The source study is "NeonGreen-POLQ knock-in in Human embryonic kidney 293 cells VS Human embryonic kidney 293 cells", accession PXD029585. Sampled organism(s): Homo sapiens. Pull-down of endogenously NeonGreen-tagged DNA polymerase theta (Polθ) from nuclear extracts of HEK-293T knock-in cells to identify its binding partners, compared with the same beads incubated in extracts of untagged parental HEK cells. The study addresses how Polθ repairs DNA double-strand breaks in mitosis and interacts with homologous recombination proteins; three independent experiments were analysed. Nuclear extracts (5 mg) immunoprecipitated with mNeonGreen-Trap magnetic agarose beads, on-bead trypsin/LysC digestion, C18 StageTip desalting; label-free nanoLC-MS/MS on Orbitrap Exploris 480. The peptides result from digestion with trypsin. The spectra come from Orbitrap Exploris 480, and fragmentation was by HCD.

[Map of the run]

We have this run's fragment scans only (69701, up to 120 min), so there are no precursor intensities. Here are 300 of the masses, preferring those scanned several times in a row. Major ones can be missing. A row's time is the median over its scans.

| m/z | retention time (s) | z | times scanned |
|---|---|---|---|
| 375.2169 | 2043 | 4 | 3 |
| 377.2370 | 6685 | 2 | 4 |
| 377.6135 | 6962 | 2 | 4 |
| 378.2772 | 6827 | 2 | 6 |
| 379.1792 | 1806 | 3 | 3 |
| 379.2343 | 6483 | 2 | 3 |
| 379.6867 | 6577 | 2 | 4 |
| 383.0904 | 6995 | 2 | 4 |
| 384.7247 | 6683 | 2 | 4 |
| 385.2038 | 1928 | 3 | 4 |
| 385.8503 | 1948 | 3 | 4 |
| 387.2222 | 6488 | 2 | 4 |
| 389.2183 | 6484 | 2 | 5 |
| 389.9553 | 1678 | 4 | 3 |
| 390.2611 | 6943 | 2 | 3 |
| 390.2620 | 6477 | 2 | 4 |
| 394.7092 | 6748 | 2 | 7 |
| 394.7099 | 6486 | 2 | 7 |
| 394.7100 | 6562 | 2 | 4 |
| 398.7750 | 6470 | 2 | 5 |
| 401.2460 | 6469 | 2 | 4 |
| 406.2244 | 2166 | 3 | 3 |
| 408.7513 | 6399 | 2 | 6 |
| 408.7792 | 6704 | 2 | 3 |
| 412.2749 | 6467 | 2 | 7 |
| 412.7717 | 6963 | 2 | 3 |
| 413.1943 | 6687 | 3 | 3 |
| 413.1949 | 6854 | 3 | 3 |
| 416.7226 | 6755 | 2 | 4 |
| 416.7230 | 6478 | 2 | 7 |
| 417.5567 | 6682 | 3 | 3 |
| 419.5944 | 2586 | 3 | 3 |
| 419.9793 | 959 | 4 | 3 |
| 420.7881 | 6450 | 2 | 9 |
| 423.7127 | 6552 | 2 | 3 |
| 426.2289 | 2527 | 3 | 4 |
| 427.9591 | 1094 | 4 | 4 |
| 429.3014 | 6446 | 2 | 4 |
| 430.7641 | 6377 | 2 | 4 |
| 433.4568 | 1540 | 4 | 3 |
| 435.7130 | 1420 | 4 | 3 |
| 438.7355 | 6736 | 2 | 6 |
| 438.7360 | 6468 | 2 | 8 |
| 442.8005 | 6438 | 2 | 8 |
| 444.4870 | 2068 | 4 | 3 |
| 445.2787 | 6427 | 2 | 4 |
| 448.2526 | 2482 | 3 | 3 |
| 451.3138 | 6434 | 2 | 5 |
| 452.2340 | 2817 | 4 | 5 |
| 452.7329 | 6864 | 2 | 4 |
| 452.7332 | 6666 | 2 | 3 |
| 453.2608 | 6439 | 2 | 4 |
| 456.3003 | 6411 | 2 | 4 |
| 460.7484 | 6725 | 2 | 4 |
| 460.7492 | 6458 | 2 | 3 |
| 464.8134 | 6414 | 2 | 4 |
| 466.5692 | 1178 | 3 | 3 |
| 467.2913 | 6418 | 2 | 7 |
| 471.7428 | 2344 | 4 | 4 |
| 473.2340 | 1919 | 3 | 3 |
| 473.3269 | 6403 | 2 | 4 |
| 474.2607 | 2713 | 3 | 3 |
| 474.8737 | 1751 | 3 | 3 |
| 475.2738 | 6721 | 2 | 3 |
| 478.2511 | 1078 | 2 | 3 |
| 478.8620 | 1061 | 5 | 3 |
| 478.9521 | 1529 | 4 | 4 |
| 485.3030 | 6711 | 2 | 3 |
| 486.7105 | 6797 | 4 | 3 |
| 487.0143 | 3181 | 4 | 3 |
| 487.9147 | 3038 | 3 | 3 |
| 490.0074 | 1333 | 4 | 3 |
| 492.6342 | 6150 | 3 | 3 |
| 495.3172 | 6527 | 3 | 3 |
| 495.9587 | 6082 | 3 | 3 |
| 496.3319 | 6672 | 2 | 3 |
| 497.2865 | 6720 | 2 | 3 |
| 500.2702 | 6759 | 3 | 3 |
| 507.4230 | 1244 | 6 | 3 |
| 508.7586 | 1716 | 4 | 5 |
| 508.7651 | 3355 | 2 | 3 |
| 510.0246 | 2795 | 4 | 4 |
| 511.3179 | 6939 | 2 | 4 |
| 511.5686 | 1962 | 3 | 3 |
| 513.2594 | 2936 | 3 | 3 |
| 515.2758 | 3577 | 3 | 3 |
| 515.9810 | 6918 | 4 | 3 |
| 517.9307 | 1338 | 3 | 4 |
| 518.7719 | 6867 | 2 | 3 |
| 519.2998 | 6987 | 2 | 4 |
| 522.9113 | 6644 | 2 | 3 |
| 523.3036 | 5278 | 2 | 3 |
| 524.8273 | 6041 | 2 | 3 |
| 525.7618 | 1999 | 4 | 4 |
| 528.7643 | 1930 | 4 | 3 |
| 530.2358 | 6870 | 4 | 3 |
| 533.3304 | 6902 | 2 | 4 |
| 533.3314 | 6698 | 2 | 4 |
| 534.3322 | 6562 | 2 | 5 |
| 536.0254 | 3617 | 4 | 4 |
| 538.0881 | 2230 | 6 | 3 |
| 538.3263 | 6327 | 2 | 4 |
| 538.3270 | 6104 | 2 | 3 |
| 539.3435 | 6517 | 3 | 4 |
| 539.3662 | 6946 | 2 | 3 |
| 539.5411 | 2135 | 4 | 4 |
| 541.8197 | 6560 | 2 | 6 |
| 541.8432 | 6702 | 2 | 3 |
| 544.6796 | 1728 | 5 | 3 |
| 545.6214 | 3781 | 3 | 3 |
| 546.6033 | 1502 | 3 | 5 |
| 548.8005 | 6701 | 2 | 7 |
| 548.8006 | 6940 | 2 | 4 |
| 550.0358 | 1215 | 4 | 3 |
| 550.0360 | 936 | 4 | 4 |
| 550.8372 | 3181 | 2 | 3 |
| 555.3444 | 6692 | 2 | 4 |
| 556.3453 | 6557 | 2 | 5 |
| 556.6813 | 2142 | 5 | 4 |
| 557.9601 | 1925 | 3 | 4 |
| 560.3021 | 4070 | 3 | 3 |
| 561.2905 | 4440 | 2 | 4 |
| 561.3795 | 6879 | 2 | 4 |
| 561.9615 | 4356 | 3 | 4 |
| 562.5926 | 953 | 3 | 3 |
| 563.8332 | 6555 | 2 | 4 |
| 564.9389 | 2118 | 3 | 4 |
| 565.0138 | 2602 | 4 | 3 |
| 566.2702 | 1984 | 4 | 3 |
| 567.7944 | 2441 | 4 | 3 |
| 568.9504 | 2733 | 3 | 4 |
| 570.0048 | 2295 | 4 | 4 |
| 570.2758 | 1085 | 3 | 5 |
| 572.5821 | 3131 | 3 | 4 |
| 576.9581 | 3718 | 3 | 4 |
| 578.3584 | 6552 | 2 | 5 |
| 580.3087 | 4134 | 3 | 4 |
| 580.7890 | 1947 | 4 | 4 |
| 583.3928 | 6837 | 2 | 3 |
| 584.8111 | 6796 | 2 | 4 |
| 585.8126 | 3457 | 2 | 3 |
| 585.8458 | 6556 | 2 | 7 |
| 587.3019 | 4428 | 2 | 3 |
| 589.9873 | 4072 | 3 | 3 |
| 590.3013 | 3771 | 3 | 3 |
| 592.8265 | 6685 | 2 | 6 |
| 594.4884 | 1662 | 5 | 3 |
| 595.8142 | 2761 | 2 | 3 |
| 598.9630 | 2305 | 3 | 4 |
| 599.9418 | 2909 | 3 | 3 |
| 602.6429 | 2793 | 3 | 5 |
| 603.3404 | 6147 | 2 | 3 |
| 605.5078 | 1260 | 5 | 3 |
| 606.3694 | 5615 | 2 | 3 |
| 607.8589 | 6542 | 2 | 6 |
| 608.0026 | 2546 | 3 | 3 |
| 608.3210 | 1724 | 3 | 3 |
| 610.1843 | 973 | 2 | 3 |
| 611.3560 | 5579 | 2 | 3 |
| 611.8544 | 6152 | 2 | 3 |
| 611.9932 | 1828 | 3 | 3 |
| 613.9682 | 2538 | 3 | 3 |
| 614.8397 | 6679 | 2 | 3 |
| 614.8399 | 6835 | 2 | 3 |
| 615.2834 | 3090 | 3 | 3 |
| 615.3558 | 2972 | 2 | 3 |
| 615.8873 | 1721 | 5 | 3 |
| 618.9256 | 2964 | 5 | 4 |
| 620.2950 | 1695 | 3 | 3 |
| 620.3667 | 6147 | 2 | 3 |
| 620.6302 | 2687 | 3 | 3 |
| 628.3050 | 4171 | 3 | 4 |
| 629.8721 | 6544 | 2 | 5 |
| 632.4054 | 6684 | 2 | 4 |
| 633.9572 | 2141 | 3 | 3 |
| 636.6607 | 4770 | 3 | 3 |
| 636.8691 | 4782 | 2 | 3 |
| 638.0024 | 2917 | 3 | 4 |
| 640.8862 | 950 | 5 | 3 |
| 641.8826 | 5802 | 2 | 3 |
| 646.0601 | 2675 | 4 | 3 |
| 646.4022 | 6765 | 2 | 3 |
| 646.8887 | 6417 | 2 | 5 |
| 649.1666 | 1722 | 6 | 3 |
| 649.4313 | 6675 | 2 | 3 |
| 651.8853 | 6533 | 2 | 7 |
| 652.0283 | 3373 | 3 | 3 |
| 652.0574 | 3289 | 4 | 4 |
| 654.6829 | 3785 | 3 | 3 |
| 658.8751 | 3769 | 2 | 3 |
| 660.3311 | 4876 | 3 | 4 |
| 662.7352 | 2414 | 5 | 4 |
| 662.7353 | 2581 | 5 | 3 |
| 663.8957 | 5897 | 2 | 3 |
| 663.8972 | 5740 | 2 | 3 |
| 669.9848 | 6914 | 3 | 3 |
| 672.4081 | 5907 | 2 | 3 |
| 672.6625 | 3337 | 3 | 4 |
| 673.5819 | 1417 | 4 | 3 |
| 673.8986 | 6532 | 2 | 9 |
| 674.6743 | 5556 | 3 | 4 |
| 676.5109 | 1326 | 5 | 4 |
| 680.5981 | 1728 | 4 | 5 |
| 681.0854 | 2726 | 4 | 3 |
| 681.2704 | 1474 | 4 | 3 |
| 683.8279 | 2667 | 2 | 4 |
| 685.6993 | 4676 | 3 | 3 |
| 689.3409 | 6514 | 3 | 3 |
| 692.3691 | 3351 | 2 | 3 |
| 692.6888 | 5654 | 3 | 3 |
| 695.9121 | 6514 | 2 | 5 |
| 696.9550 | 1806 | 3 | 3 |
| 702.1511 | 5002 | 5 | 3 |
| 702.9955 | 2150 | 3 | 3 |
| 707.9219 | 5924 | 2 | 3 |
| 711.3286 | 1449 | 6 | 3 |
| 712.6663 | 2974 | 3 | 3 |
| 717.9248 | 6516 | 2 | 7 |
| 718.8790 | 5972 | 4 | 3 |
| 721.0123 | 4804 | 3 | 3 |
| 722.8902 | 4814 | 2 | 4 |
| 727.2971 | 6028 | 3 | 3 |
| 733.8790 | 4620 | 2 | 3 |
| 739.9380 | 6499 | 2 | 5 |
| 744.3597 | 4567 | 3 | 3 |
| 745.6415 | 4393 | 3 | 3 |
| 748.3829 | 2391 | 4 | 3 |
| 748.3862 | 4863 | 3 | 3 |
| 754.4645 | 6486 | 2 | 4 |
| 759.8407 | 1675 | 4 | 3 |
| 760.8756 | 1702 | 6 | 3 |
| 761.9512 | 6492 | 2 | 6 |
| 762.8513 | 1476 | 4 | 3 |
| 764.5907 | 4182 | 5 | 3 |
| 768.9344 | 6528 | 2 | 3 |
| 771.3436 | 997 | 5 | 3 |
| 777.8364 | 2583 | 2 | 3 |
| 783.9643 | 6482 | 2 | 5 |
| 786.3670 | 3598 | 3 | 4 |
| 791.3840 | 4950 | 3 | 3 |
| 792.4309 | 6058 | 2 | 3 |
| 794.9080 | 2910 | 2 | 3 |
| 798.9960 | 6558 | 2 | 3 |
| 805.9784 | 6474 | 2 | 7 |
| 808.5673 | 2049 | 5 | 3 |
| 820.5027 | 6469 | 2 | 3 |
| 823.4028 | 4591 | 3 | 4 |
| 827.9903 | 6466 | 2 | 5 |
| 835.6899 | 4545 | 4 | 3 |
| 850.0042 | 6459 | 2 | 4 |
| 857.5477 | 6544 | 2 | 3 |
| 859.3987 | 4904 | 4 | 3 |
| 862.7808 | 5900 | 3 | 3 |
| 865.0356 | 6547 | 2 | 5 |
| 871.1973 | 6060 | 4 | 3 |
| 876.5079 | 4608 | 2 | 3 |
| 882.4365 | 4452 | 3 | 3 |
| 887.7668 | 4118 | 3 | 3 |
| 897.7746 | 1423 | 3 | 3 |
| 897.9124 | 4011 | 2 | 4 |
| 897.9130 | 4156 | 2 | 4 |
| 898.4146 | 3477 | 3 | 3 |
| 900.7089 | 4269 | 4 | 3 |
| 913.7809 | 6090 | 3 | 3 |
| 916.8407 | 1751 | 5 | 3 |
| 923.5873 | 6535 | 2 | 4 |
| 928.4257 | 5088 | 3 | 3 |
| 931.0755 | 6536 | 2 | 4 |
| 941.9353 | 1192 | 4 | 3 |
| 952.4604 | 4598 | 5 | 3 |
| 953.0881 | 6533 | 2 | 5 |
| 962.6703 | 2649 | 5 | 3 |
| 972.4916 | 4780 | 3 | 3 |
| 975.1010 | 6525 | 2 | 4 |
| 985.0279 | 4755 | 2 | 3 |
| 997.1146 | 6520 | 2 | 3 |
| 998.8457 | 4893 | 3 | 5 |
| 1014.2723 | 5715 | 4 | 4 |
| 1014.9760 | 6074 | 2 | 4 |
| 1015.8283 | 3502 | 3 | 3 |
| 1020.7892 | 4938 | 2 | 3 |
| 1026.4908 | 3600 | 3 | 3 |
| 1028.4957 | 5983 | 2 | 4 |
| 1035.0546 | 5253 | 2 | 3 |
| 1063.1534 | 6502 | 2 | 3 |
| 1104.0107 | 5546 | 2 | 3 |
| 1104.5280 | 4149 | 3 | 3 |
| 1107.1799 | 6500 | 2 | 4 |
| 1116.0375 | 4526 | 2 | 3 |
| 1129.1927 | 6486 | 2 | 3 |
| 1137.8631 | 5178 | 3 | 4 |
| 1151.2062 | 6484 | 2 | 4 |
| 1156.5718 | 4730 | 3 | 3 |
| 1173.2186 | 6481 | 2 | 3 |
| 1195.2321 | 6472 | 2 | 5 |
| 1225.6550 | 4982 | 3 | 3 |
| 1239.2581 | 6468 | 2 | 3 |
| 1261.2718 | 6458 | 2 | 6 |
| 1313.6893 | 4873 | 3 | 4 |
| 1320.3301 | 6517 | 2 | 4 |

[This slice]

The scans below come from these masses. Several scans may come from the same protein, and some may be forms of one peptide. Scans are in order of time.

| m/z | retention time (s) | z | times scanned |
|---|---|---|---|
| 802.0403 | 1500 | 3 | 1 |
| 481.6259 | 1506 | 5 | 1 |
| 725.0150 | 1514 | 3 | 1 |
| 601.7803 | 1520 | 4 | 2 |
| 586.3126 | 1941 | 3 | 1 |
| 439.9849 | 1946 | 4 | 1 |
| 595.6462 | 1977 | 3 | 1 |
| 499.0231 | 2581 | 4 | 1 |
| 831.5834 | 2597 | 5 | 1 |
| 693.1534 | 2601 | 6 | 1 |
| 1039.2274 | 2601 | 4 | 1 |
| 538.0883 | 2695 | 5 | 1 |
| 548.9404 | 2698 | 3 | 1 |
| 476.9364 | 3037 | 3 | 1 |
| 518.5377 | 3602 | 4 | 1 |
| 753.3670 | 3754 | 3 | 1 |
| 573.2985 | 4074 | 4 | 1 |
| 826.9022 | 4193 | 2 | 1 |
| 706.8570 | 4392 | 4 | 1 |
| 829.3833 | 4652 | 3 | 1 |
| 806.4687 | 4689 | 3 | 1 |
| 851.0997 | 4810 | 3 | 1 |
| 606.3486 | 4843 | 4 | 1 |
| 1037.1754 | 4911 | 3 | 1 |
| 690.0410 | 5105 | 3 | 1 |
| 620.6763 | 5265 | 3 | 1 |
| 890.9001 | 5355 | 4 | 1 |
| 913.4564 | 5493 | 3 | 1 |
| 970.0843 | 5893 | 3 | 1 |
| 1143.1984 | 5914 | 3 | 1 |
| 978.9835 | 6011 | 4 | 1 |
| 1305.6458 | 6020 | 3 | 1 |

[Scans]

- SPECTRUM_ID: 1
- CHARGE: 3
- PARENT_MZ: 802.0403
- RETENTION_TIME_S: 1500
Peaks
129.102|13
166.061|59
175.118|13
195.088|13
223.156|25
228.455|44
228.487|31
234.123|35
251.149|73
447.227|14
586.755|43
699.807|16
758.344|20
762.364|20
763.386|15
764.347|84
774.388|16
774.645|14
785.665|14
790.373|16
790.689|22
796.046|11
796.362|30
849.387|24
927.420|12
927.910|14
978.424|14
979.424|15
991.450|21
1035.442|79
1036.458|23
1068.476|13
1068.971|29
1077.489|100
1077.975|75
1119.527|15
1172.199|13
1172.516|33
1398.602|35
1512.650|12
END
Ranking:
#1 IHGDKNVQNPEHGESWESQGR - confident
From: Zinc finger protein with KRAB and SCAN domains 4 (ZKSCAN4, Q969J2)
Fragment annotation: y1 175.118, int(HG) 195.088, a2 223.156, b2 251.149, y4 447.227, y10++ 586.755, y12++ 699.807, y6 762.364, y20+++ 764.347, prec-H2O+++ 796.046, prec-NH3+++ 796.362, y7 849.387, y16++ 927.420, y8 978.424, b17++ 979.424, y17++ 991.450, y9 1035.442, y19-H2O++ 1068.476, y19-NH3++ 1068.971, y19++ 1077.489, b19-H2O++ 1077.975, y10 1172.516, y12 1398.602, y13 1512.650

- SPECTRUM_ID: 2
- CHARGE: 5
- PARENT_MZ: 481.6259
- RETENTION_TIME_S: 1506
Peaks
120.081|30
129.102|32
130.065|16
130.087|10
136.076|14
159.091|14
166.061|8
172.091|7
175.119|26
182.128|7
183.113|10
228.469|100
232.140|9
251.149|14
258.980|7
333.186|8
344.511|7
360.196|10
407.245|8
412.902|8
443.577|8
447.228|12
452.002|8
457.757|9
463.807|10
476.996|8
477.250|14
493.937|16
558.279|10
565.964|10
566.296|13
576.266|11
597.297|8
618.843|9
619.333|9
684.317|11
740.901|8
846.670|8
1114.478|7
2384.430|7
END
Same neutral mass as scan 1, at another charge and at about the same time. The peaks in common include that scan's b2, y1 and y4.
Ranking:
#1 IHGDKNVQNPEHGESWESQGR - fairly confident
From: Zinc finger protein with KRAB and SCAN domains 4 (ZKSCAN4, Q969J2)
Fragment annotation: imm. W 159.091, y3-NH3++ 172.091, y1 175.119, y2 232.140, b2 251.149, y3 360.196, y4 447.228, y5 576.266

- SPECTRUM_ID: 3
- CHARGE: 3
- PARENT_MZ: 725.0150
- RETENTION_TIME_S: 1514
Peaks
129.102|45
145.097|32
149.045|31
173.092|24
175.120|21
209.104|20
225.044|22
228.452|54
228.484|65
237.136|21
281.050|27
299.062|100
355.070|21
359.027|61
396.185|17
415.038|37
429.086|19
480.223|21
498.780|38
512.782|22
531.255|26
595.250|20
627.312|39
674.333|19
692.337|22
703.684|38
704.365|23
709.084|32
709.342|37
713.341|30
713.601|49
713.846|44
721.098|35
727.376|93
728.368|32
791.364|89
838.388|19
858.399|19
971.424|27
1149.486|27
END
Ranking:
#1 TAGRPGKENINDEPVDM(ox)SAR - fairly confident
From: Transcriptional repressor p66-beta (GATAD2B, Q8WXI9)
Fragment annotation: a2 145.097, b2 173.092, y1 175.120, y7++ 396.185, y4 480.223, b10++ 512.782, y5-CH4SO 531.255, y5 595.250, b12++ 627.312, prec-CH4SO+++ 703.684, y7-CH4SO 727.376, y7 791.364, y10 1149.486

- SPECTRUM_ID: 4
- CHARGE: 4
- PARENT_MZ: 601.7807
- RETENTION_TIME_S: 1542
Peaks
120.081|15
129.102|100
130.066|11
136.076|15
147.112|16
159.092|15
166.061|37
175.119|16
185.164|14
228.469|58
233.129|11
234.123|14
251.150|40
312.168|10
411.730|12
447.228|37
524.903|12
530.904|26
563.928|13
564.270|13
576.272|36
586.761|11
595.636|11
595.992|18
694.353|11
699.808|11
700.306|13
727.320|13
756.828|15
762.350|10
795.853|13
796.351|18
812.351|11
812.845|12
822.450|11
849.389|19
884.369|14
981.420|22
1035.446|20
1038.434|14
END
Same neutral mass as scan 2, at another charge. Recurring here: that scan's b2, y1, y4 and y5.
Ranking:
#1 IHGDKNVQNPEHGESWESQGR - confident
From: Zinc finger protein with KRAB and SCAN domains 4 (ZKSCAN4, Q969J2)
Fragment annotation: imm. W 159.092, y1 175.119, b2 251.150, y4 447.228, y5 576.272, y10++ 586.761, y12++ 699.808, y12++ 13C 700.306, y13++ 756.828, y6 762.350, y14-NH3++ 812.351, y7 849.389, y9 1035.446

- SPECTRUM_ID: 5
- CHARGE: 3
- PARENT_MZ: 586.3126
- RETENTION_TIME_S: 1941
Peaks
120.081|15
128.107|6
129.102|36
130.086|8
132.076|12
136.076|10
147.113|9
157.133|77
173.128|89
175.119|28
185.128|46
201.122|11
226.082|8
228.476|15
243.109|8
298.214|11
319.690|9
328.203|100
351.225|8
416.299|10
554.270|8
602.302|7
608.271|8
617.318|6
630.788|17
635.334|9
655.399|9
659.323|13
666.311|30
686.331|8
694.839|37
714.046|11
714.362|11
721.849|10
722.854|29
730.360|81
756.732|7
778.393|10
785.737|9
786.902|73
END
Ranking:
#1 ALLAANEEEDREIRK - confident
From: Nucleolar MIF4G domain-containing protein 1 (NOM1, Q5C9Z4)
Fragment annotation: y1-H2O 129.102, y1-NH3 130.086, y1 147.113, a2 157.133, b2 185.128, b3 298.214, y5++ 351.225, y3 416.299, y9++ 602.302, y10++ 659.323, y11-NH3++ 686.331, y11++ 694.839, y12-NH3++ 721.849, y12++ 730.360, y13-NH3++ 778.393, y13++ 786.902

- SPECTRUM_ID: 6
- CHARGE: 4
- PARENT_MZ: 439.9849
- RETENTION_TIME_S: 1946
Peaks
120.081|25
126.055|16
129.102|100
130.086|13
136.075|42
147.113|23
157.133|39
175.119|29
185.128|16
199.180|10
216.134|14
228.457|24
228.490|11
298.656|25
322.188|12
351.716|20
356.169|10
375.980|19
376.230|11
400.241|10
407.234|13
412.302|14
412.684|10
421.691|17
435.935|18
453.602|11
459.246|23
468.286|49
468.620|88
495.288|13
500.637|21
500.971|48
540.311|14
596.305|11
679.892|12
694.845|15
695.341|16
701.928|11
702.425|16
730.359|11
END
The same neutral mass as scan 5, at another charge and at about the same time. The peaks in common include scan 5's b2, y1, y11++ and y12++.
Ranking:
#1 ALLAANEEEDREIRK - fairly confident
From: Nucleolar MIF4G domain-containing protein 1 (NOM1, Q5C9Z4)
Fragment annotation: y1-H2O 129.102, y1-NH3 130.086, y1 147.113, a2 157.133, b2 185.128, y11++ 694.845, y11++ 13C 695.341, y12++ 730.359

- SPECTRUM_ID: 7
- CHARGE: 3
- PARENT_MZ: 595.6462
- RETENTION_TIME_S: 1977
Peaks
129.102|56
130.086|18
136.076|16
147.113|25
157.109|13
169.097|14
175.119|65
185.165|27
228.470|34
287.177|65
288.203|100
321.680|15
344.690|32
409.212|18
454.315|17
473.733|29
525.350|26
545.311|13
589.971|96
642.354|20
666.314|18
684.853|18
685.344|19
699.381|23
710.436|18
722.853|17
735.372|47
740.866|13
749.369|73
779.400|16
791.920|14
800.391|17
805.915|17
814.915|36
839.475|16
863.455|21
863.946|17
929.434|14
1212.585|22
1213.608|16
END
Ranking:
#1 RALLAANEEEDREIR - confident
From: Nucleolar MIF4G domain-containing protein 1 (NOM1, Q5C9Z4)
Fragment annotation: y1-H2O 157.109, y1 175.119, y4++ 287.177, y2 288.203, y5++ 344.690, y6++ 409.212, b4 454.315, y7++ 473.733, b5 525.350, prec-NH3+++ 589.971, y11++ 666.314, b12++ 684.853, b7 710.436, y12++ 722.853, b13++ 749.369, y13++ 779.400, y6-NH3 800.391, b14++ 805.915, y14++ 814.915, b8 839.475, y7-NH3 929.434, b11 1212.585

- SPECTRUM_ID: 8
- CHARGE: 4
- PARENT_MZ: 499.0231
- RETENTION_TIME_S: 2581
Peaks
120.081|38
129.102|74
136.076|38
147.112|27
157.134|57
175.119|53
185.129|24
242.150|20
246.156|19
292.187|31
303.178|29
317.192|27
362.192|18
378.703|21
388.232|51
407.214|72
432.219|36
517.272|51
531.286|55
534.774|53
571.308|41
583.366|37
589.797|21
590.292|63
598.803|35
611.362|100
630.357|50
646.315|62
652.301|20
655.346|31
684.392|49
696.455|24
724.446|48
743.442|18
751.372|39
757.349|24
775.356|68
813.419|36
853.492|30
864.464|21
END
Ranking:
#1 KLEAELLQIEERHQEK - fairly confident
From: SWI/SNF-related matrix-associated actin-dependent regulator of chromatin subfamily E member 1 (SMARCE1, Q969G3)
Fragment annotation: y1-H2O 129.102, y1 147.112, y8++ 534.774, b5 571.308, y9-H2O++ 589.797, y9-NH3++ 590.292, y9++ 598.803, y10++ 655.346, b6 684.392

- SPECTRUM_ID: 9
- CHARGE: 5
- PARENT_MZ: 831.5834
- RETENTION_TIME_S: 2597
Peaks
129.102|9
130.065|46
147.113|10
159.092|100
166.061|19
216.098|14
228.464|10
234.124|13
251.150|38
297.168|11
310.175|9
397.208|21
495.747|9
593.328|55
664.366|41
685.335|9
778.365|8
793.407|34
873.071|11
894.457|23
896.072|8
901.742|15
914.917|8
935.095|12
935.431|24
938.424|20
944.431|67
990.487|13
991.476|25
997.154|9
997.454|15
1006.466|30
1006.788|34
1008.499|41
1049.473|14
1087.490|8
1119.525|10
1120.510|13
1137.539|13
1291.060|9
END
Ranking:
#1 IHGDKNVQNPEHGESWESQGRTESQWENTEAPVSYK - fairly confident
From: Zinc finger protein with KRAB and SCAN domains 4 (ZKSCAN4, Q969J2)
Fragment annotation: y1-H2O 129.102, y1 147.113, imm. W 159.092, int(SQ) 216.098, b2 251.150, y5++ 297.168, y2 310.175, y3 397.208, y9-H2O++ 495.747, y5 593.328, y6 664.366, b12++ 685.335, b14++ 778.365, y7 793.407, y8 894.457, b24+++ 901.742, b16++ 914.917, b25+++ 944.431, y9-H2O 990.487, y9 1008.499, b27+++ 1049.473, b28+++ 1087.490, y10-H2O 1119.525, y10-NH3 1120.510, y10 1137.539

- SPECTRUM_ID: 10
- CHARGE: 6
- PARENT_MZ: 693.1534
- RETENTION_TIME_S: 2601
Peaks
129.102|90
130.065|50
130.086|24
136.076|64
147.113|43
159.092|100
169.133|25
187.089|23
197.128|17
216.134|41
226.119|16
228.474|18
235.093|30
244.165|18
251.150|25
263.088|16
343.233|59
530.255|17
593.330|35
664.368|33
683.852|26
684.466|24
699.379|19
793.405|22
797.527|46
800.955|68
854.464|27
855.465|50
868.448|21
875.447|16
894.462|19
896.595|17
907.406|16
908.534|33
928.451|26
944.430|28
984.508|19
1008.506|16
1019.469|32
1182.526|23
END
The same neutral mass as scan 9, in a different charge state and at about the same time. Shared peaks include scan 9's b2, b25+++, y1, y5, y6, y7, y8 and y9.
Ranking:
#1 IHGDKNVQNPEHGESWESQGRTESQWENTEAPVSYK - tentative
From: Zinc finger protein with KRAB and SCAN domains 4 (ZKSCAN4, Q969J2), if the peptide is right
Fragment annotation: y1-H2O 129.102, y1-NH3 130.086, imm. Y 136.076, y1 147.113, imm. W 159.092, b2 251.150, y5 593.330, y6 664.368, y7 793.405, b8-NH3 875.447, y8 894.462, b25+++ 944.430, y9 1008.506
Probable co-eluting peptide: MMSKPQTSGAYVLNKVPVK, charge 3, m/z 693.38; its peaks: b2 263.088, y3 343.233, y7 797.527, y8 896.595, b10 1019.469, b11 1182.526

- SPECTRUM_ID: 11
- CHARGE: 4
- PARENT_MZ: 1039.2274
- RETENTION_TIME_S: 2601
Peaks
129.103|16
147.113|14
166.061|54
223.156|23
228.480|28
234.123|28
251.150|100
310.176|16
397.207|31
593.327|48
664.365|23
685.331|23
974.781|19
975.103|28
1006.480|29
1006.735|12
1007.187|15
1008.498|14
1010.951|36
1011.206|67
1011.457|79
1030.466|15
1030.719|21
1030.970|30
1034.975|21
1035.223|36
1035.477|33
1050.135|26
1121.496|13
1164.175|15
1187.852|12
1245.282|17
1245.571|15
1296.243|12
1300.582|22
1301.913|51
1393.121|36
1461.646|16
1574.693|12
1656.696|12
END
The same neutral mass as scan 9, at another charge and at about the same time. The peaks in common include that scan's b2, b12++, y1, y2, y3, y5, y6 and y9.
Ranking:
#1 IHGDKNVQNPEHGESWESQGRTESQWENTEAPVSYK - fairly confident
From: Zinc finger protein with KRAB and SCAN domains 4 (ZKSCAN4, Q969J2)
Fragment annotation: y1-H2O 129.103, y1 147.113, a2 223.156, b2 251.150, y2 310.176, y3 397.207, y5 593.327, y6 664.365, b12++ 685.331, y25+++ 974.781, y9 1008.498, y35++++ 1010.951, y35++++ 13C 1011.206, y35++++ 13C2 1011.457, prec-NH3++++ 1034.975, prec-NH3++++ 13C 1035.223, prec-NH3++++ 13C2 1035.477, y27+++ 1050.135, b30+++ 1164.175, b31+++ 1187.852, y34+++ 1301.913, y24++ 1393.121, y25++ 1461.646, y27++ 1574.693

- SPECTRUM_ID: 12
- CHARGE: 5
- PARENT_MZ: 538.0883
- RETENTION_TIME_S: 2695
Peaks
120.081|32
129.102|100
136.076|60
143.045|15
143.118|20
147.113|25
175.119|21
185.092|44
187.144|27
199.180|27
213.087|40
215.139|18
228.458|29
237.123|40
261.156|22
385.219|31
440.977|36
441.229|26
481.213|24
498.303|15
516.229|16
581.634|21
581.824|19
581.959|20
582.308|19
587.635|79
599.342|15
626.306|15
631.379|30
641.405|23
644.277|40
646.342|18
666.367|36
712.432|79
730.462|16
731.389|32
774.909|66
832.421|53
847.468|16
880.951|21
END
Ranking:
#1 LTLKGGAAVDPDSGLEHSAHVLEKGGK - fairly confident
From: Poly [ADP-ribose] polymerase 1 (PARP1, P09874)
Fragment annotation: y1-H2O 129.102, y1 147.113, a2 187.144, b2 215.139, y3 261.156, y11++ 581.824, y17+++ 587.635, y6 631.379, b7 641.405, y12++ 646.342, b8 712.432, y14++ 731.389, y15++ 774.909, y16++ 832.421, y17++ 880.951

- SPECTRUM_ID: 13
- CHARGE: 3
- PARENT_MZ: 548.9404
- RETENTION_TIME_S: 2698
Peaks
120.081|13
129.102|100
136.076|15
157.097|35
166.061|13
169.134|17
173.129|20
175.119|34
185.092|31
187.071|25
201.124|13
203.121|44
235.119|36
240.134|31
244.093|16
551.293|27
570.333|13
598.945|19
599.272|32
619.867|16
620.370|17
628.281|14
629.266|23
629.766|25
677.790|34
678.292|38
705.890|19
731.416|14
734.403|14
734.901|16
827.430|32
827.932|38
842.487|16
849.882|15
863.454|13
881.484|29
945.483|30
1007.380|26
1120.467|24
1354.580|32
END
Ranking:
#1 MVDPEKPQLGM(ox)IDR - tentative
From: Poly [ADP-ribose] polymerase 1 (PARP1, P09874), if the peptide is right
Fragment annotation: y1 175.119, a2 203.121, y8-CH4SO 881.484, y8 945.483

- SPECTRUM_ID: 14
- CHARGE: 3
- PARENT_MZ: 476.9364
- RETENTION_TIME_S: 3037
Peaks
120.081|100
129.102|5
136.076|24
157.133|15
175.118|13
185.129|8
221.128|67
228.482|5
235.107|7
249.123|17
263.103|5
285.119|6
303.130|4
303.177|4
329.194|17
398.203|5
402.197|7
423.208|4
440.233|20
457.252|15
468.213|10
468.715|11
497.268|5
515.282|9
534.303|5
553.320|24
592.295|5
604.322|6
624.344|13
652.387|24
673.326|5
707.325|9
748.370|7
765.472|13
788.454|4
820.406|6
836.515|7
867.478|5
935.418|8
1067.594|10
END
Ranking:
#1 TFIGSSALVIHQR - confident
From: Zinc finger protein with KRAB and SCAN domains 4 (ZKSCAN4, Q969J2)
Fragment annotation: imm. F 120.081, int(AL-CO) 157.133, y1 175.118, int(AL) 185.129, a2 221.128, b2 249.123, int(GSSA) 303.130, y2 303.177, y3-NH3 423.208, y3 440.233, y10++ 534.303, y4 553.320, y5 652.387, y6 765.472, y7 836.515, y10 1067.594
Probable co-eluting peptide: RKGTDDFDFAGSFQGPR, charge 4, m/z 475.98; its peaks: y3 329.194, y4 457.252, y5 604.322, b6 673.326, y7 748.370, b8 935.418

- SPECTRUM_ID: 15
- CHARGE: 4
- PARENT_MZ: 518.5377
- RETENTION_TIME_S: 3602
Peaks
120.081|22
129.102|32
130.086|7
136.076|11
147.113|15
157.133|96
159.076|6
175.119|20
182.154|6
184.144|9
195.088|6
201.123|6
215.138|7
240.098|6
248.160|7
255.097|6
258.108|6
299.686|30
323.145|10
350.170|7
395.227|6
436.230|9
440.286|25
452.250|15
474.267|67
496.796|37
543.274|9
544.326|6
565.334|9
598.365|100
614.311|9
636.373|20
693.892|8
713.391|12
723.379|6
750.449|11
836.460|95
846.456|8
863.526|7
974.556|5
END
Ranking:
#1 KAGIEVQEIKEAEAVVETK - fairly confident
From: Peptidyl-glycine alpha-amidating monooxygenase (PAM, P19021)
Fragment annotation: b3-H2O++ 120.081, y1-H2O 129.102, y1-NH3 130.086, y1 147.113, y2 248.160, b6++ 299.686, b6 598.365, b13++ 713.391, y8 846.456

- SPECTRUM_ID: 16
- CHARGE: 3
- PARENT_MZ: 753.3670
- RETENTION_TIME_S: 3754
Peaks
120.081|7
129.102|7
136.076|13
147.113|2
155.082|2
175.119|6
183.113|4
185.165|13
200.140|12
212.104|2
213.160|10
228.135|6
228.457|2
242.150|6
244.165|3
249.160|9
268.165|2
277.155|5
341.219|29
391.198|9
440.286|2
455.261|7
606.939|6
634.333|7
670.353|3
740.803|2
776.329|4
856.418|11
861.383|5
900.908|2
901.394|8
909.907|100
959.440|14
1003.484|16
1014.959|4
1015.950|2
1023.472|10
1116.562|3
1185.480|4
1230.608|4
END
Ranking:
#1 VLQVPGLAQGGCCREDAM(ox)VAS(-h2o)R - doubtful
#2 VLQVPGLAQGGCCRED(-h2o)AM(ox)VASR - doubtful
#3 VLQVPGLAQGGCCRE(-h2o)DAM(ox)VASR - doubtful
From: Zinc finger protein with KRAB and SCAN domains 4 (ZKSCAN4, Q969J2), if the peptide is right
Fragment annotation, taking the likeliest candidate: int(PG) 155.082, y1 175.119, a2 185.165, int(QV-CO) 200.140, b2 213.160, int(QV) 228.135, int(LQ) 242.150, int(PGL) 268.165, b3 341.219, b4 440.286, y14++ 740.803, y15++ 776.329, y17++ 861.383, y18-H2O++ 900.908, y18-NH3++ 901.394, y18++ 909.907, y19++ 959.440, y20-NH3++ 1014.959, y20++ 1023.472

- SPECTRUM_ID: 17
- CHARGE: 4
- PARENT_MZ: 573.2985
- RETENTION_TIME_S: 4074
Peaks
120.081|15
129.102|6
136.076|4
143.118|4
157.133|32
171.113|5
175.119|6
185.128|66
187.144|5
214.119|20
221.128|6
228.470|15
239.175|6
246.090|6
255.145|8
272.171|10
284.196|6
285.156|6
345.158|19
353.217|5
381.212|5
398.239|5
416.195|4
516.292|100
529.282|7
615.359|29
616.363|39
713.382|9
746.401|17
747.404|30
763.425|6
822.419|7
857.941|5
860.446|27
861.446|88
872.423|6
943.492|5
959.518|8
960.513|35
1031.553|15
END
Ranking:
#1 ITFDVAPSRLDFTVEHDSLK - tentative
From: BOS complex subunit NOMO1 (NOMO1, Q15155) (or a close relative), if the peptide is right
Fragment annotation: imm. F 120.081, y1-H2O 129.102, a2 187.144, y14++ 822.419, y15++ 857.941

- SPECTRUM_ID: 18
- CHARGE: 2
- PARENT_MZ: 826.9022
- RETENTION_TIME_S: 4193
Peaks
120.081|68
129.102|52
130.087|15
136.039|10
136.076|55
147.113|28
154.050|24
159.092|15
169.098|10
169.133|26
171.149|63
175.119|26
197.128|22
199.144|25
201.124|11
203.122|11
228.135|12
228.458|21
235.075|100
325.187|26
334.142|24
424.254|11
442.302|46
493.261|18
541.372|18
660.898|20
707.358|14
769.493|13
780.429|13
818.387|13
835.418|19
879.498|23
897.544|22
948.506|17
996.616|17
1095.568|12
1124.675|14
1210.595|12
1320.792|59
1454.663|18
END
Ranking:
#1 VVS(fo)EDFLQDVSASTK - fairly confident
From: Poly [ADP-ribose] polymerase 1 (PARP1, P09874)
Fragment annotation: imm. F 120.081, y1-H2O 129.102, y1-NH3 130.087, y1 147.113, a2 171.149, b2 199.144, y5 493.261, y7 707.358, b7 818.387, y8 835.418, y9 948.506, y10 1095.568, y11 1210.595, y13 1454.663

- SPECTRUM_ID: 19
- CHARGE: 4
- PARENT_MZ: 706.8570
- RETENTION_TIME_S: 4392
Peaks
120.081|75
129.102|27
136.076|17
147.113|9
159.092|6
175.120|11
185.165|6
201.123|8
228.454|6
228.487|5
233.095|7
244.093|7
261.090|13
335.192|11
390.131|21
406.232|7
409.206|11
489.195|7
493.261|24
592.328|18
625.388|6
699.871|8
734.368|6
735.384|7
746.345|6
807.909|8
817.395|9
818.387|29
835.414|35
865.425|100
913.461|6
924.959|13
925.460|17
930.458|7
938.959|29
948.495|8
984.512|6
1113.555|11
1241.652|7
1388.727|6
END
Against scan 18, this peptide measures about 1171.61 Da heavier. Shared peaks include scan 18's y1, y5, y8 and y9.
Ranking:
#1 MEEVKEANIRVVSEDFLQDVSASTK - confident
From: Poly [ADP-ribose] polymerase 1 (PARP1, P09874)
Fragment annotation: imm. F 120.081, y1-H2O 129.102, y1 147.113, y3-H2O++ 159.092, a2 233.095, int(QD) 244.093, b2 261.090, y3 335.192, b3 390.131, y4 406.232, y8-H2O++ 409.206, b4 489.195, y5 493.261, y6 592.328, b12++ 699.871, b6 746.345, b14++ 807.909, y8-H2O 817.395, y8-NH3 818.387, y8 835.414, b15++ 865.425, b16++ 938.959, y9 948.495

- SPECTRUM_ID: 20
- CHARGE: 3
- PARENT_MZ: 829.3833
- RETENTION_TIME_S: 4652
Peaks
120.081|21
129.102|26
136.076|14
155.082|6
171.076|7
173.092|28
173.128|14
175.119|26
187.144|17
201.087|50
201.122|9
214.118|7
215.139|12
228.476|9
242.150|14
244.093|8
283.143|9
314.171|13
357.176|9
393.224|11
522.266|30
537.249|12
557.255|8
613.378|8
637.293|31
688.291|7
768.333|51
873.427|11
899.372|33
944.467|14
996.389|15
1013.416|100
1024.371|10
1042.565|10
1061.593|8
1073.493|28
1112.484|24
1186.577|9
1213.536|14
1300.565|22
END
Ranking:
#1 AEIQDMKQELSTVNMMDEFAR - confident
From: Guided entry of tail-anchored proteins factor 1 (GET1, O00258)
Fragment annotation: imm. F 120.081, a2 173.092, int(LS-CO) 173.128, y1 175.119, b2 201.087, int(LS) 201.122, int(VN) 214.118, int(IQ) 242.150, int(QD) 244.093, b3 314.171, int(IQD) 357.176, y3 393.224, y4 522.266, b9++ 537.249, b5 557.255, y5 637.293, b6 688.291, y6 768.333, y7 899.372, y8-NH3 996.389, y8 1013.416, b9 1073.493, y9 1112.484, b10 1186.577, y10 1213.536, y11 1300.565

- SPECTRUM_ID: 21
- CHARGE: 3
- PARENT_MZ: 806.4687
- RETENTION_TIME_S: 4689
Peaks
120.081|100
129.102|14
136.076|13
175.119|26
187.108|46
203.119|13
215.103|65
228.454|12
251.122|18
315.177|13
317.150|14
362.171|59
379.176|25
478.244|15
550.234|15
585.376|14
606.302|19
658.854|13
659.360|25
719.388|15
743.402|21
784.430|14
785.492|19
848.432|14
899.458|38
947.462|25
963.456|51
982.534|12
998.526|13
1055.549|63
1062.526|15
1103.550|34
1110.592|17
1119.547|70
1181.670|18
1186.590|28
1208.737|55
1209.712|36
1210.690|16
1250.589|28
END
Ranking:
#1 ESLRGSIPAAQVPVQVSIPSLIR - fairly confident
From: Zinc finger protein 318 (ZNF318, Q5VUA4)
Fragment annotation: y1 175.119, y5 585.376, b7 743.402, y7 785.492, b10 982.534, b11 1110.592, y11 1208.737

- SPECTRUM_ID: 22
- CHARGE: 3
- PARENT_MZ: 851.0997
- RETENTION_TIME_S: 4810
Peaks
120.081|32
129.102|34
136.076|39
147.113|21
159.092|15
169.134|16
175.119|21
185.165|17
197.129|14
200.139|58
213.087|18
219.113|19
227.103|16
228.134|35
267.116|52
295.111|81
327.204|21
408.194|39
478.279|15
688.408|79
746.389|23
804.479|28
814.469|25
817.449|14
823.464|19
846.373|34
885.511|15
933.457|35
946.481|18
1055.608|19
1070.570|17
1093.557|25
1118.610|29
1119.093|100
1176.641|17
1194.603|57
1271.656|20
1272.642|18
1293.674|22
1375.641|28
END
Ranking:
#1 NLVAVGHLPFQPDMVSQLEAEEK - fairly confident
From: Zinc finger protein 227 (ZNF227, Q86WZ6)
Fragment annotation: imm. F 120.081, y1-H2O 129.102, y1 147.113, a2 200.139, b2 228.134, b3 327.204, b8 804.479, y8 933.457, b11 1176.641, b22-NH3++ 1194.603, y12 1375.641
Probable co-eluting peptide: YMLVTFEEPPYAIK, charge 2, m/z 850.93; its peaks: b2 295.111, b3 408.194, y6 688.408, y7 817.449, y9 1093.557, y11 1293.674

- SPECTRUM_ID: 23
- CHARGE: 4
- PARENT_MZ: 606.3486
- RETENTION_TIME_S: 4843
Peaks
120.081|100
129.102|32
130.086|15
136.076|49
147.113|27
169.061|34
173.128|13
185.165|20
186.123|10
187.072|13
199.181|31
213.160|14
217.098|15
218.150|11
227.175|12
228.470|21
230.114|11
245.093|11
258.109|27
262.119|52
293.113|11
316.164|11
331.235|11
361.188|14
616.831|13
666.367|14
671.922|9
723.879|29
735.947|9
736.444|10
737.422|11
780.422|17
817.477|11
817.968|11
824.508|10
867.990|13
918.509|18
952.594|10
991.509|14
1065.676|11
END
Ranking:
#1 FNVLLTTYEYIIKDKHILAK - confident
From: SWI/SNF-related matrix-associated actin-dependent regulator of chromatin subfamily A member 4 (SMARCA4, P51532) (or a close relative)
Fragment annotation: imm. F 120.081, y1-H2O 129.102, y1-NH3 130.086, imm. Y 136.076, y1 147.113, int(VL-CO) 185.165, int(LL-CO) 199.181, int(VL) 213.160, y2 218.150, int(LL) 227.175, b2-NH3 245.093, b2 262.119, int(YE) 293.113, y3 331.235, b3 361.188, y12++ 735.947, y12++ 13C 736.444, y13++ 817.477, y7 824.508, y14++ 867.990, y15++ 918.509, y8 952.594, y9 1065.676

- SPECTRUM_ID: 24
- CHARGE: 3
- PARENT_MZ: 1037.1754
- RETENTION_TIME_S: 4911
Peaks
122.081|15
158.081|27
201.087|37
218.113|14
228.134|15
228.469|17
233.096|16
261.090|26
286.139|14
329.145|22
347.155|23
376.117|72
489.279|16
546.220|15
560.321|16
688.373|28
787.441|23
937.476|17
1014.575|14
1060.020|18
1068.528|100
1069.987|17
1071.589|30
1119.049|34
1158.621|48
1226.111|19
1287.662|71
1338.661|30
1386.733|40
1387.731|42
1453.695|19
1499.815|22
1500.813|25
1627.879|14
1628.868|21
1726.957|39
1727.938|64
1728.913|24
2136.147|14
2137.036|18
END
Ranking:
#1 MEDVALTLTPGWTQLDSSQVNLYRDEK - fairly confident
From: Zinc finger protein with KRAB and SCAN domains 4 (ZKSCAN4, Q969J2)
Fragment annotation: a2 233.096, b2 261.090, int(DVA) 286.139, b3 376.117, b5 546.220, y7 937.476, y18-NH3++ 1060.020, y18++ 1068.528, y19++ 1119.049, y21++ 1226.111, y11 1338.661, y12 1453.695

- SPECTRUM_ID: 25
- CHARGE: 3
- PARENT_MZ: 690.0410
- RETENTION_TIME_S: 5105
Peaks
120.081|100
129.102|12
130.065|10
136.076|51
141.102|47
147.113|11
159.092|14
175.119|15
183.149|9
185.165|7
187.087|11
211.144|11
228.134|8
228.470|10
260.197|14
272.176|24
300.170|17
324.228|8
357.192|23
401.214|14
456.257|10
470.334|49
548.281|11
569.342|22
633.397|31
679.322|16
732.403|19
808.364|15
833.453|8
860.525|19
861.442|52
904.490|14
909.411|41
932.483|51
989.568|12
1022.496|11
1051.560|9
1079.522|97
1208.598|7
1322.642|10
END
Ranking:
#1 VRAEIYEAFENIYPILK - confident
From: TATA-box-binding protein (TBP, P20226)
Fragment annotation: b2-NH3++ 120.081, y1-H2O 129.102, imm. Y 136.076, y1 147.113, int(PI-CO) 183.149, int(PI) 211.144, int(NI) 228.134, y2 260.197, int(PIL) 324.228, b4 456.257, y4 470.334, b5 569.342, y5 633.397, b6 732.403, a7 833.453, y7 860.525, b7 861.442, a8 904.490, b8 932.483, y8 989.568, b10 1208.598, b11 1322.642
Probable co-eluting peptide: LWGLTEMFPER, charge 2, m/z 689.84; its peaks: y1 175.119, b2 300.170, b3 357.192, y3 401.214, y4 548.281, y5 679.322, y6 808.364, y7 909.411, y8 1022.496, y9 1079.522

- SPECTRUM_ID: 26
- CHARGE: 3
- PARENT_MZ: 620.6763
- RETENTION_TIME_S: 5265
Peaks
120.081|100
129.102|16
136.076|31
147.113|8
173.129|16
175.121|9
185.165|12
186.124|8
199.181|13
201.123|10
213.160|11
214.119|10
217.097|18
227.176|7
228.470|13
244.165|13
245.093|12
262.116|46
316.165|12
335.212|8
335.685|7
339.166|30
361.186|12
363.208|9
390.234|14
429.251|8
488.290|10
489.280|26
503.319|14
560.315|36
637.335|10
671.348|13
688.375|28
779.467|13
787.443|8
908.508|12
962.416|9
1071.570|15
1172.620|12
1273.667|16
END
Against scan 23, the neutral mass is about 562.36 Da lighter. The peaks in common include that scan's b2, b3 and y1. Moved by the same mass, divided by the ion's charge: that scan's y8 to 390.234 (y3 here), y9 to 503.319 (y4 here), y15++ to 637.335 (y10++ here).
Ranking:
#1 FNVLLTTYEYIIKDK - confident
From: SWI/SNF-related matrix-associated actin-dependent regulator of chromatin subfamily A member 4 (SMARCA4, P51532) (or a close relative)
Fragment annotation: imm. F 120.081, y1-H2O 129.102, imm. Y 136.076, y1 147.113, int(VL-CO) 185.165, int(NV-CO) 186.124, int(LL-CO) 199.181, int(VL) 213.160, int(NV) 214.119, int(LL) 227.176, b2-NH3 245.093, b2 262.116, b3 361.186, y3 390.234, y4 503.319, y10++ 637.335, y6 779.467, y7 908.508, y8 1071.570, y9 1172.620, y10 1273.667

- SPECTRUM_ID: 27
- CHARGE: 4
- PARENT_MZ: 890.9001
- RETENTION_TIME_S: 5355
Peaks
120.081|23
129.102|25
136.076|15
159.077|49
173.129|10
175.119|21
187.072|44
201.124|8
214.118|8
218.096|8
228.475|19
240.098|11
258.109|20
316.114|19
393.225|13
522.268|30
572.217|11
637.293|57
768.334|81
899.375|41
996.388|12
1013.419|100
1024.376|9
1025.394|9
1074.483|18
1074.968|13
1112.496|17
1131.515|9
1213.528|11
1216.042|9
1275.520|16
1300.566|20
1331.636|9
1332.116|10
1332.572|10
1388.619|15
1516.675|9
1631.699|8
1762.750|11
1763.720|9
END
Relative to scan 20, this peptide measures about 1074.44 Da heavier. The peaks in common include scan 20's y4, y5, y6, y7, y8, y9, y10 and y11. Shifted by that mass: scan 20's b2 to 1275.520 (b11 here), b3 to 1388.619 (b12 here), b5 to 1631.699 (b14 here), b6 to 1762.750 (b15 here).
Ranking:
#1 DAEQESQMRAEIQDMKQELSTVNMMDEFAR - confident
From: Guided entry of tail-anchored proteins factor 1 (GET1, O00258)
Fragment annotation: imm. F 120.081, a2 159.077, int(LS-CO) 173.129, y1 175.119, b2 187.072, int(LS) 201.124, int(VN) 214.118, int(EQ-H2O) 240.098, int(EQ) 258.109, b3 316.114, y3 393.225, y4 522.268, y5 637.293, y6 768.334, y7 899.375, y8-NH3 996.388, y8 1013.419, y9 1112.496, y10 1213.528, b21-H2O++ 1216.042, b11 1275.520, y11 1300.566, b12 1388.619, b13 1516.675, b14 1631.699, b15 1762.750

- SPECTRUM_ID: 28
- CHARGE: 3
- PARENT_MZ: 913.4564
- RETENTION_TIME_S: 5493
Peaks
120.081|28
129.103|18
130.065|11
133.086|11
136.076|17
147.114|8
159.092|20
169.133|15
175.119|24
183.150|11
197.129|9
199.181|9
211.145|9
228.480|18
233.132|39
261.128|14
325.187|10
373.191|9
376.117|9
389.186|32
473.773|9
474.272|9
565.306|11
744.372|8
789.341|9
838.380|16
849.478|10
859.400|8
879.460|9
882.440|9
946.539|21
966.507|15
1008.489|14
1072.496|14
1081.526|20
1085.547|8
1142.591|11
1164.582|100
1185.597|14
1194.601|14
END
Ranking:
#1 MEDVALTLTPGWTQLDSSQVNLYR at M+1 - fairly confident
From: Zinc finger protein with KRAB and SCAN domains 4 (ZKSCAN4, Q969J2)
Fragment annotation: imm. Y 136.076, imm. W 159.092, y1 175.119, b3 376.117, y4 565.306, y7 879.460, y15++ 882.440, y8 966.507, y9 1081.526, y10 1194.601

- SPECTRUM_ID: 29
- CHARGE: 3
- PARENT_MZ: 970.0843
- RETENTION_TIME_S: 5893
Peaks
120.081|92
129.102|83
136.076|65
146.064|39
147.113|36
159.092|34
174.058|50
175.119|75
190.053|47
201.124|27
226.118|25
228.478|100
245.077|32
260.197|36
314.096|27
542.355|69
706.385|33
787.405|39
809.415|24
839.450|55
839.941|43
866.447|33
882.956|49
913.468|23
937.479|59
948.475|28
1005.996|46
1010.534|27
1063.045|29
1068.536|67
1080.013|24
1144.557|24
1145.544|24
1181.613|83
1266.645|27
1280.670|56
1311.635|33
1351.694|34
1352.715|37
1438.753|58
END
Ranking:
#1 (ac)-MEDSM(ox)DMDMSPLRPQNYLFGCELK - tentative
#2 (ac)-MEDSMDM(ox)DMSPLRPQNYLFGCELK - doubtful
#3 (ac)-M(ox)EDSMDMDMSPLRPQNYLFGCELK - doubtful
From: Nucleophosmin (NPM1, P06748)
Fragment annotation, taking the likeliest candidate: imm. F 120.081, y1-H2O 129.102, imm. Y 136.076, a1 146.064, y1 147.113, b1 174.058, y2 260.197, y7 809.415, y14++ 839.450, y15++ 882.956, y16++ 948.475, y17++ 1005.996, y9-H2O 1068.536, y11 1311.635

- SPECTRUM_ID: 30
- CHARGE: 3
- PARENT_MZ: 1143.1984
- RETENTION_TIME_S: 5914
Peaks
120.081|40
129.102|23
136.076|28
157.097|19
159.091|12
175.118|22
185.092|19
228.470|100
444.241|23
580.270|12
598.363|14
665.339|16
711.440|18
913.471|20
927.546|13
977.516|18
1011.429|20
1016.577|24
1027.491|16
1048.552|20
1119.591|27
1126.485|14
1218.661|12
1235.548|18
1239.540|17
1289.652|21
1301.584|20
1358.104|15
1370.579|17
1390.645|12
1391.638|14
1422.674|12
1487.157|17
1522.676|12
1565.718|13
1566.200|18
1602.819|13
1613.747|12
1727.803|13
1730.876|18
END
Ranking:
#1 SPLSAEELMTIEDEGVLDKMLDQSTDFEER - fairly confident
From: Smoothelin (SMTN, P53814)
Fragment annotation: imm. F 120.081, a2 157.097, y1 175.118, b2 185.092, y4 580.270, y8 1011.429, y21++ 1235.548, y10 1239.540, y11 1370.579, y27++ 1565.718, y28-NH3++ 1613.747

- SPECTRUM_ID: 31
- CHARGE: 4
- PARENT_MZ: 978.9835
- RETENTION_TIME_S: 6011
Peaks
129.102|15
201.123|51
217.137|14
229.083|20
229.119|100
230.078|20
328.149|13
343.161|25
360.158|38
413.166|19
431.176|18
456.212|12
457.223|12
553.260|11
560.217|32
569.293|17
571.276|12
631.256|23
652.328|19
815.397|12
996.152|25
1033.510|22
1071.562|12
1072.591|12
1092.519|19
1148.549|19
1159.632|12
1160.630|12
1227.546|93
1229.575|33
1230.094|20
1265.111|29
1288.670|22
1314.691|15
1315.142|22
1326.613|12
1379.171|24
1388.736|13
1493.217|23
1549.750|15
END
Ranking:
#1 VEMLDNLLDIEVAYSLLRGGSDDSSKDPIDVNYEK - fairly confident
From: Poly [ADP-ribose] polymerase 1 (PARP1, P09874)
Fragment annotation: y1-H2O 129.102, a2 201.123, b2 229.119, int(DN) 230.078, int(LDN) 343.161, b3 360.158, y4 553.260, y5 652.328, b7 815.397, y28+++ 1033.510, y9 1092.519, y22++ 1229.575, y23++ 1265.111, y25++ 1379.171, y27++ 1493.217, y28++ 1549.750

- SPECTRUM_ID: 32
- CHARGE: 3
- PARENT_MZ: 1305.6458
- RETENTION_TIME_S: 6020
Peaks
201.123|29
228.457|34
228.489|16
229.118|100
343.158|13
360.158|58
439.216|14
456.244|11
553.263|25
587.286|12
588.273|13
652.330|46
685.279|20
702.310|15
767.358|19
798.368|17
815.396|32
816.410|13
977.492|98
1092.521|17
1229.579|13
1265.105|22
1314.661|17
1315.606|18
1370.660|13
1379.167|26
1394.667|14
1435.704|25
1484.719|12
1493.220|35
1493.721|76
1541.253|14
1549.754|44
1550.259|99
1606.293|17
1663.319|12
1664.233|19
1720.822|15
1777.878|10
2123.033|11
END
Ranking:
#1 VEMLDNLLDIEVAYSLLRGGSDDSSKDPIDVNYEK at M+2 - confident
From: Poly [ADP-ribose] polymerase 1 (PARP1, P09874)
Fragment annotation: a2 201.123, b2 229.118, int(LDN) 343.158, b3 360.158, y3 439.216, int(LDNL) 456.244, y4 553.263, b5 588.273, y5 652.330, b6-NH3 685.279, b6 702.310, y6 767.358, b7-NH3 798.368, b7 815.396, y8 977.492, y9 1092.521, y22++ 1229.579, y23++ 1265.105, y24++ 1314.661, y25-NH3++ 1370.660, y25++ 1379.167, y12 1394.667, y26++ 1435.704, y27-NH3++ 1484.719, y27++ 1493.220, y27++ 13C 1493.721, y28-NH3++ 1541.253, y28++ 1549.754, y28++ 13C 1550.259, y29++ 1606.293, y30++ 1663.319, y31++ 1720.822

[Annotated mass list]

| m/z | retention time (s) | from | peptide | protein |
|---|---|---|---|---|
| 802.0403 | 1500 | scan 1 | IHGDKNVQNPEHGESWESQGR | ZKSCAN4 |
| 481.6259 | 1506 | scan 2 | IHGDKNVQNPEHGESWESQGR | ZKSCAN4 |
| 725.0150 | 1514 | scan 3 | TAGRPGKENINDEPVDM(ox)SAR | GATAD2B |
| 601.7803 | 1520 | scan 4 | IHGDKNVQNPEHGESWESQGR | ZKSCAN4 |
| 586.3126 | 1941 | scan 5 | ALLAANEEEDREIRK | NOM1 |
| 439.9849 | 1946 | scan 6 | ALLAANEEEDREIRK | NOM1 |
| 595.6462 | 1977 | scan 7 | RALLAANEEEDREIR | NOM1 |
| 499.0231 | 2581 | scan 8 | KLEAELLQIEERHQEK | SMARCE1 |
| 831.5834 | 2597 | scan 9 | IHGDKNVQNPEHGESWESQGRTESQWENTEAPVSYK | ZKSCAN4 |
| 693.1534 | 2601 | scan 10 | IHGDKNVQNPEHGESWESQGRTESQWENTEAPVSYK (uncertain) | ZKSCAN4, if the peptide is right |
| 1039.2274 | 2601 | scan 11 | IHGDKNVQNPEHGESWESQGRTESQWENTEAPVSYK | ZKSCAN4 |
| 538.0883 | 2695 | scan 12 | LTLKGGAAVDPDSGLEHSAHVLEKGGK | PARP1 |
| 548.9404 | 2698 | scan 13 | MVDPEKPQLGM(ox)IDR (uncertain) | PARP1, if the peptide is right |
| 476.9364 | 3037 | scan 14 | TFIGSSALVIHQR | ZKSCAN4 |
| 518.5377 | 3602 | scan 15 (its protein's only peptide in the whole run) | KAGIEVQEIKEAEAVVETK | PAM (rests on one peptide) |
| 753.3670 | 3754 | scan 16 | VLQVPGLAQGGCCREDAM(ox)VAS(-h2o)R (only a guess) | ZKSCAN4, if the peptide is right |
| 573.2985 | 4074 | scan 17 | ITFDVAPSRLDFTVEHDSLK (uncertain) | NOMO1 (or a close relative), if the peptide is right |
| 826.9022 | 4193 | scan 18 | VVS(fo)EDFLQDVSASTK | PARP1 |
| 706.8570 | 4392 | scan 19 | MEEVKEANIRVVSEDFLQDVSASTK | PARP1 |
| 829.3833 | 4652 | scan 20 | AEIQDMKQELSTVNMMDEFAR | GET1 |
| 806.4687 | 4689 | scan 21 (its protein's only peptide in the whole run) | ESLRGSIPAAQVPVQVSIPSLIR | ZNF318 (rests on one peptide) |
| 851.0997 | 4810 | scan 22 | NLVAVGHLPFQPDMVSQLEAEEK | ZNF227 |
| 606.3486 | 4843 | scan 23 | FNVLLTTYEYIIKDKHILAK | SMARCA4 (or a close relative) |
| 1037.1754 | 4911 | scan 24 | MEDVALTLTPGWTQLDSSQVNLYRDEK | ZKSCAN4 |
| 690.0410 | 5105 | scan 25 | VRAEIYEAFENIYPILK | TBP |
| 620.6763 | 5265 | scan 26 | FNVLLTTYEYIIKDK | SMARCA4 (or a close relative) |
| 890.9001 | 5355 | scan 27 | DAEQESQMRAEIQDMKQELSTVNMMDEFAR | GET1 |
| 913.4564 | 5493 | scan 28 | MEDVALTLTPGWTQLDSSQVNLYR at M+1 | ZKSCAN4 |
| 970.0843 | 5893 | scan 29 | (ac)-MEDSM(ox)DMDMSPLRPQNYLFGCELK (site uncertain) | NPM1 |
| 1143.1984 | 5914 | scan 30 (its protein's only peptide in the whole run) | SPLSAEELMTIEDEGVLDKMLDQSTDFEER | SMTN (rests on one peptide) |
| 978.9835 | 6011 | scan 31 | VEMLDNLLDIEVAYSLLRGGSDDSSKDPIDVNYEK | PARP1 |
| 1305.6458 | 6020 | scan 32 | VEMLDNLLDIEVAYSLLRGGSDDSSKDPIDVNYEK at M+2 | PARP1 |

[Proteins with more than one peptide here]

- Scans 1, 2, 4, 9, 11, 14, 24 and 28: 5 peptides of Zinc finger protein with KRAB and SCAN domains 4 (ZKSCAN4, Q969J2). These scans cover residues 223-249, 356-368 and 453-488 of its 545 residues. Scans 10 and 16 may belong here too.
- Scans 5, 6 and 7: 2 peptides of Nucleolar MIF4G domain-containing protein 1 (NOM1, Q5C9Z4). These scans cover residues 173-188 of its 860 residues.
- Scans 12, 18, 19, 31 and 32: 4 peptides of Poly [ADP-ribose] polymerase 1 (PARP1, P09874). These scans cover residues 443-467, 525-551 and 762-796 of its 1014 residues. Scan 13 may belong here too.
- Scans 20 and 27: 2 peptides of Guided entry of tail-anchored proteins factor 1 (GET1, O00258). These scans cover residues 42-71 of its 174 residues.
- Scans 23 and 26: 2 peptides of SWI/SNF-related matrix-associated actin-dependent regulator of chromatin subfamily A member 4 (SMARCA4, P51532). These scans cover residues 853-872 of its 1647 residues. Each could also come from a close relative.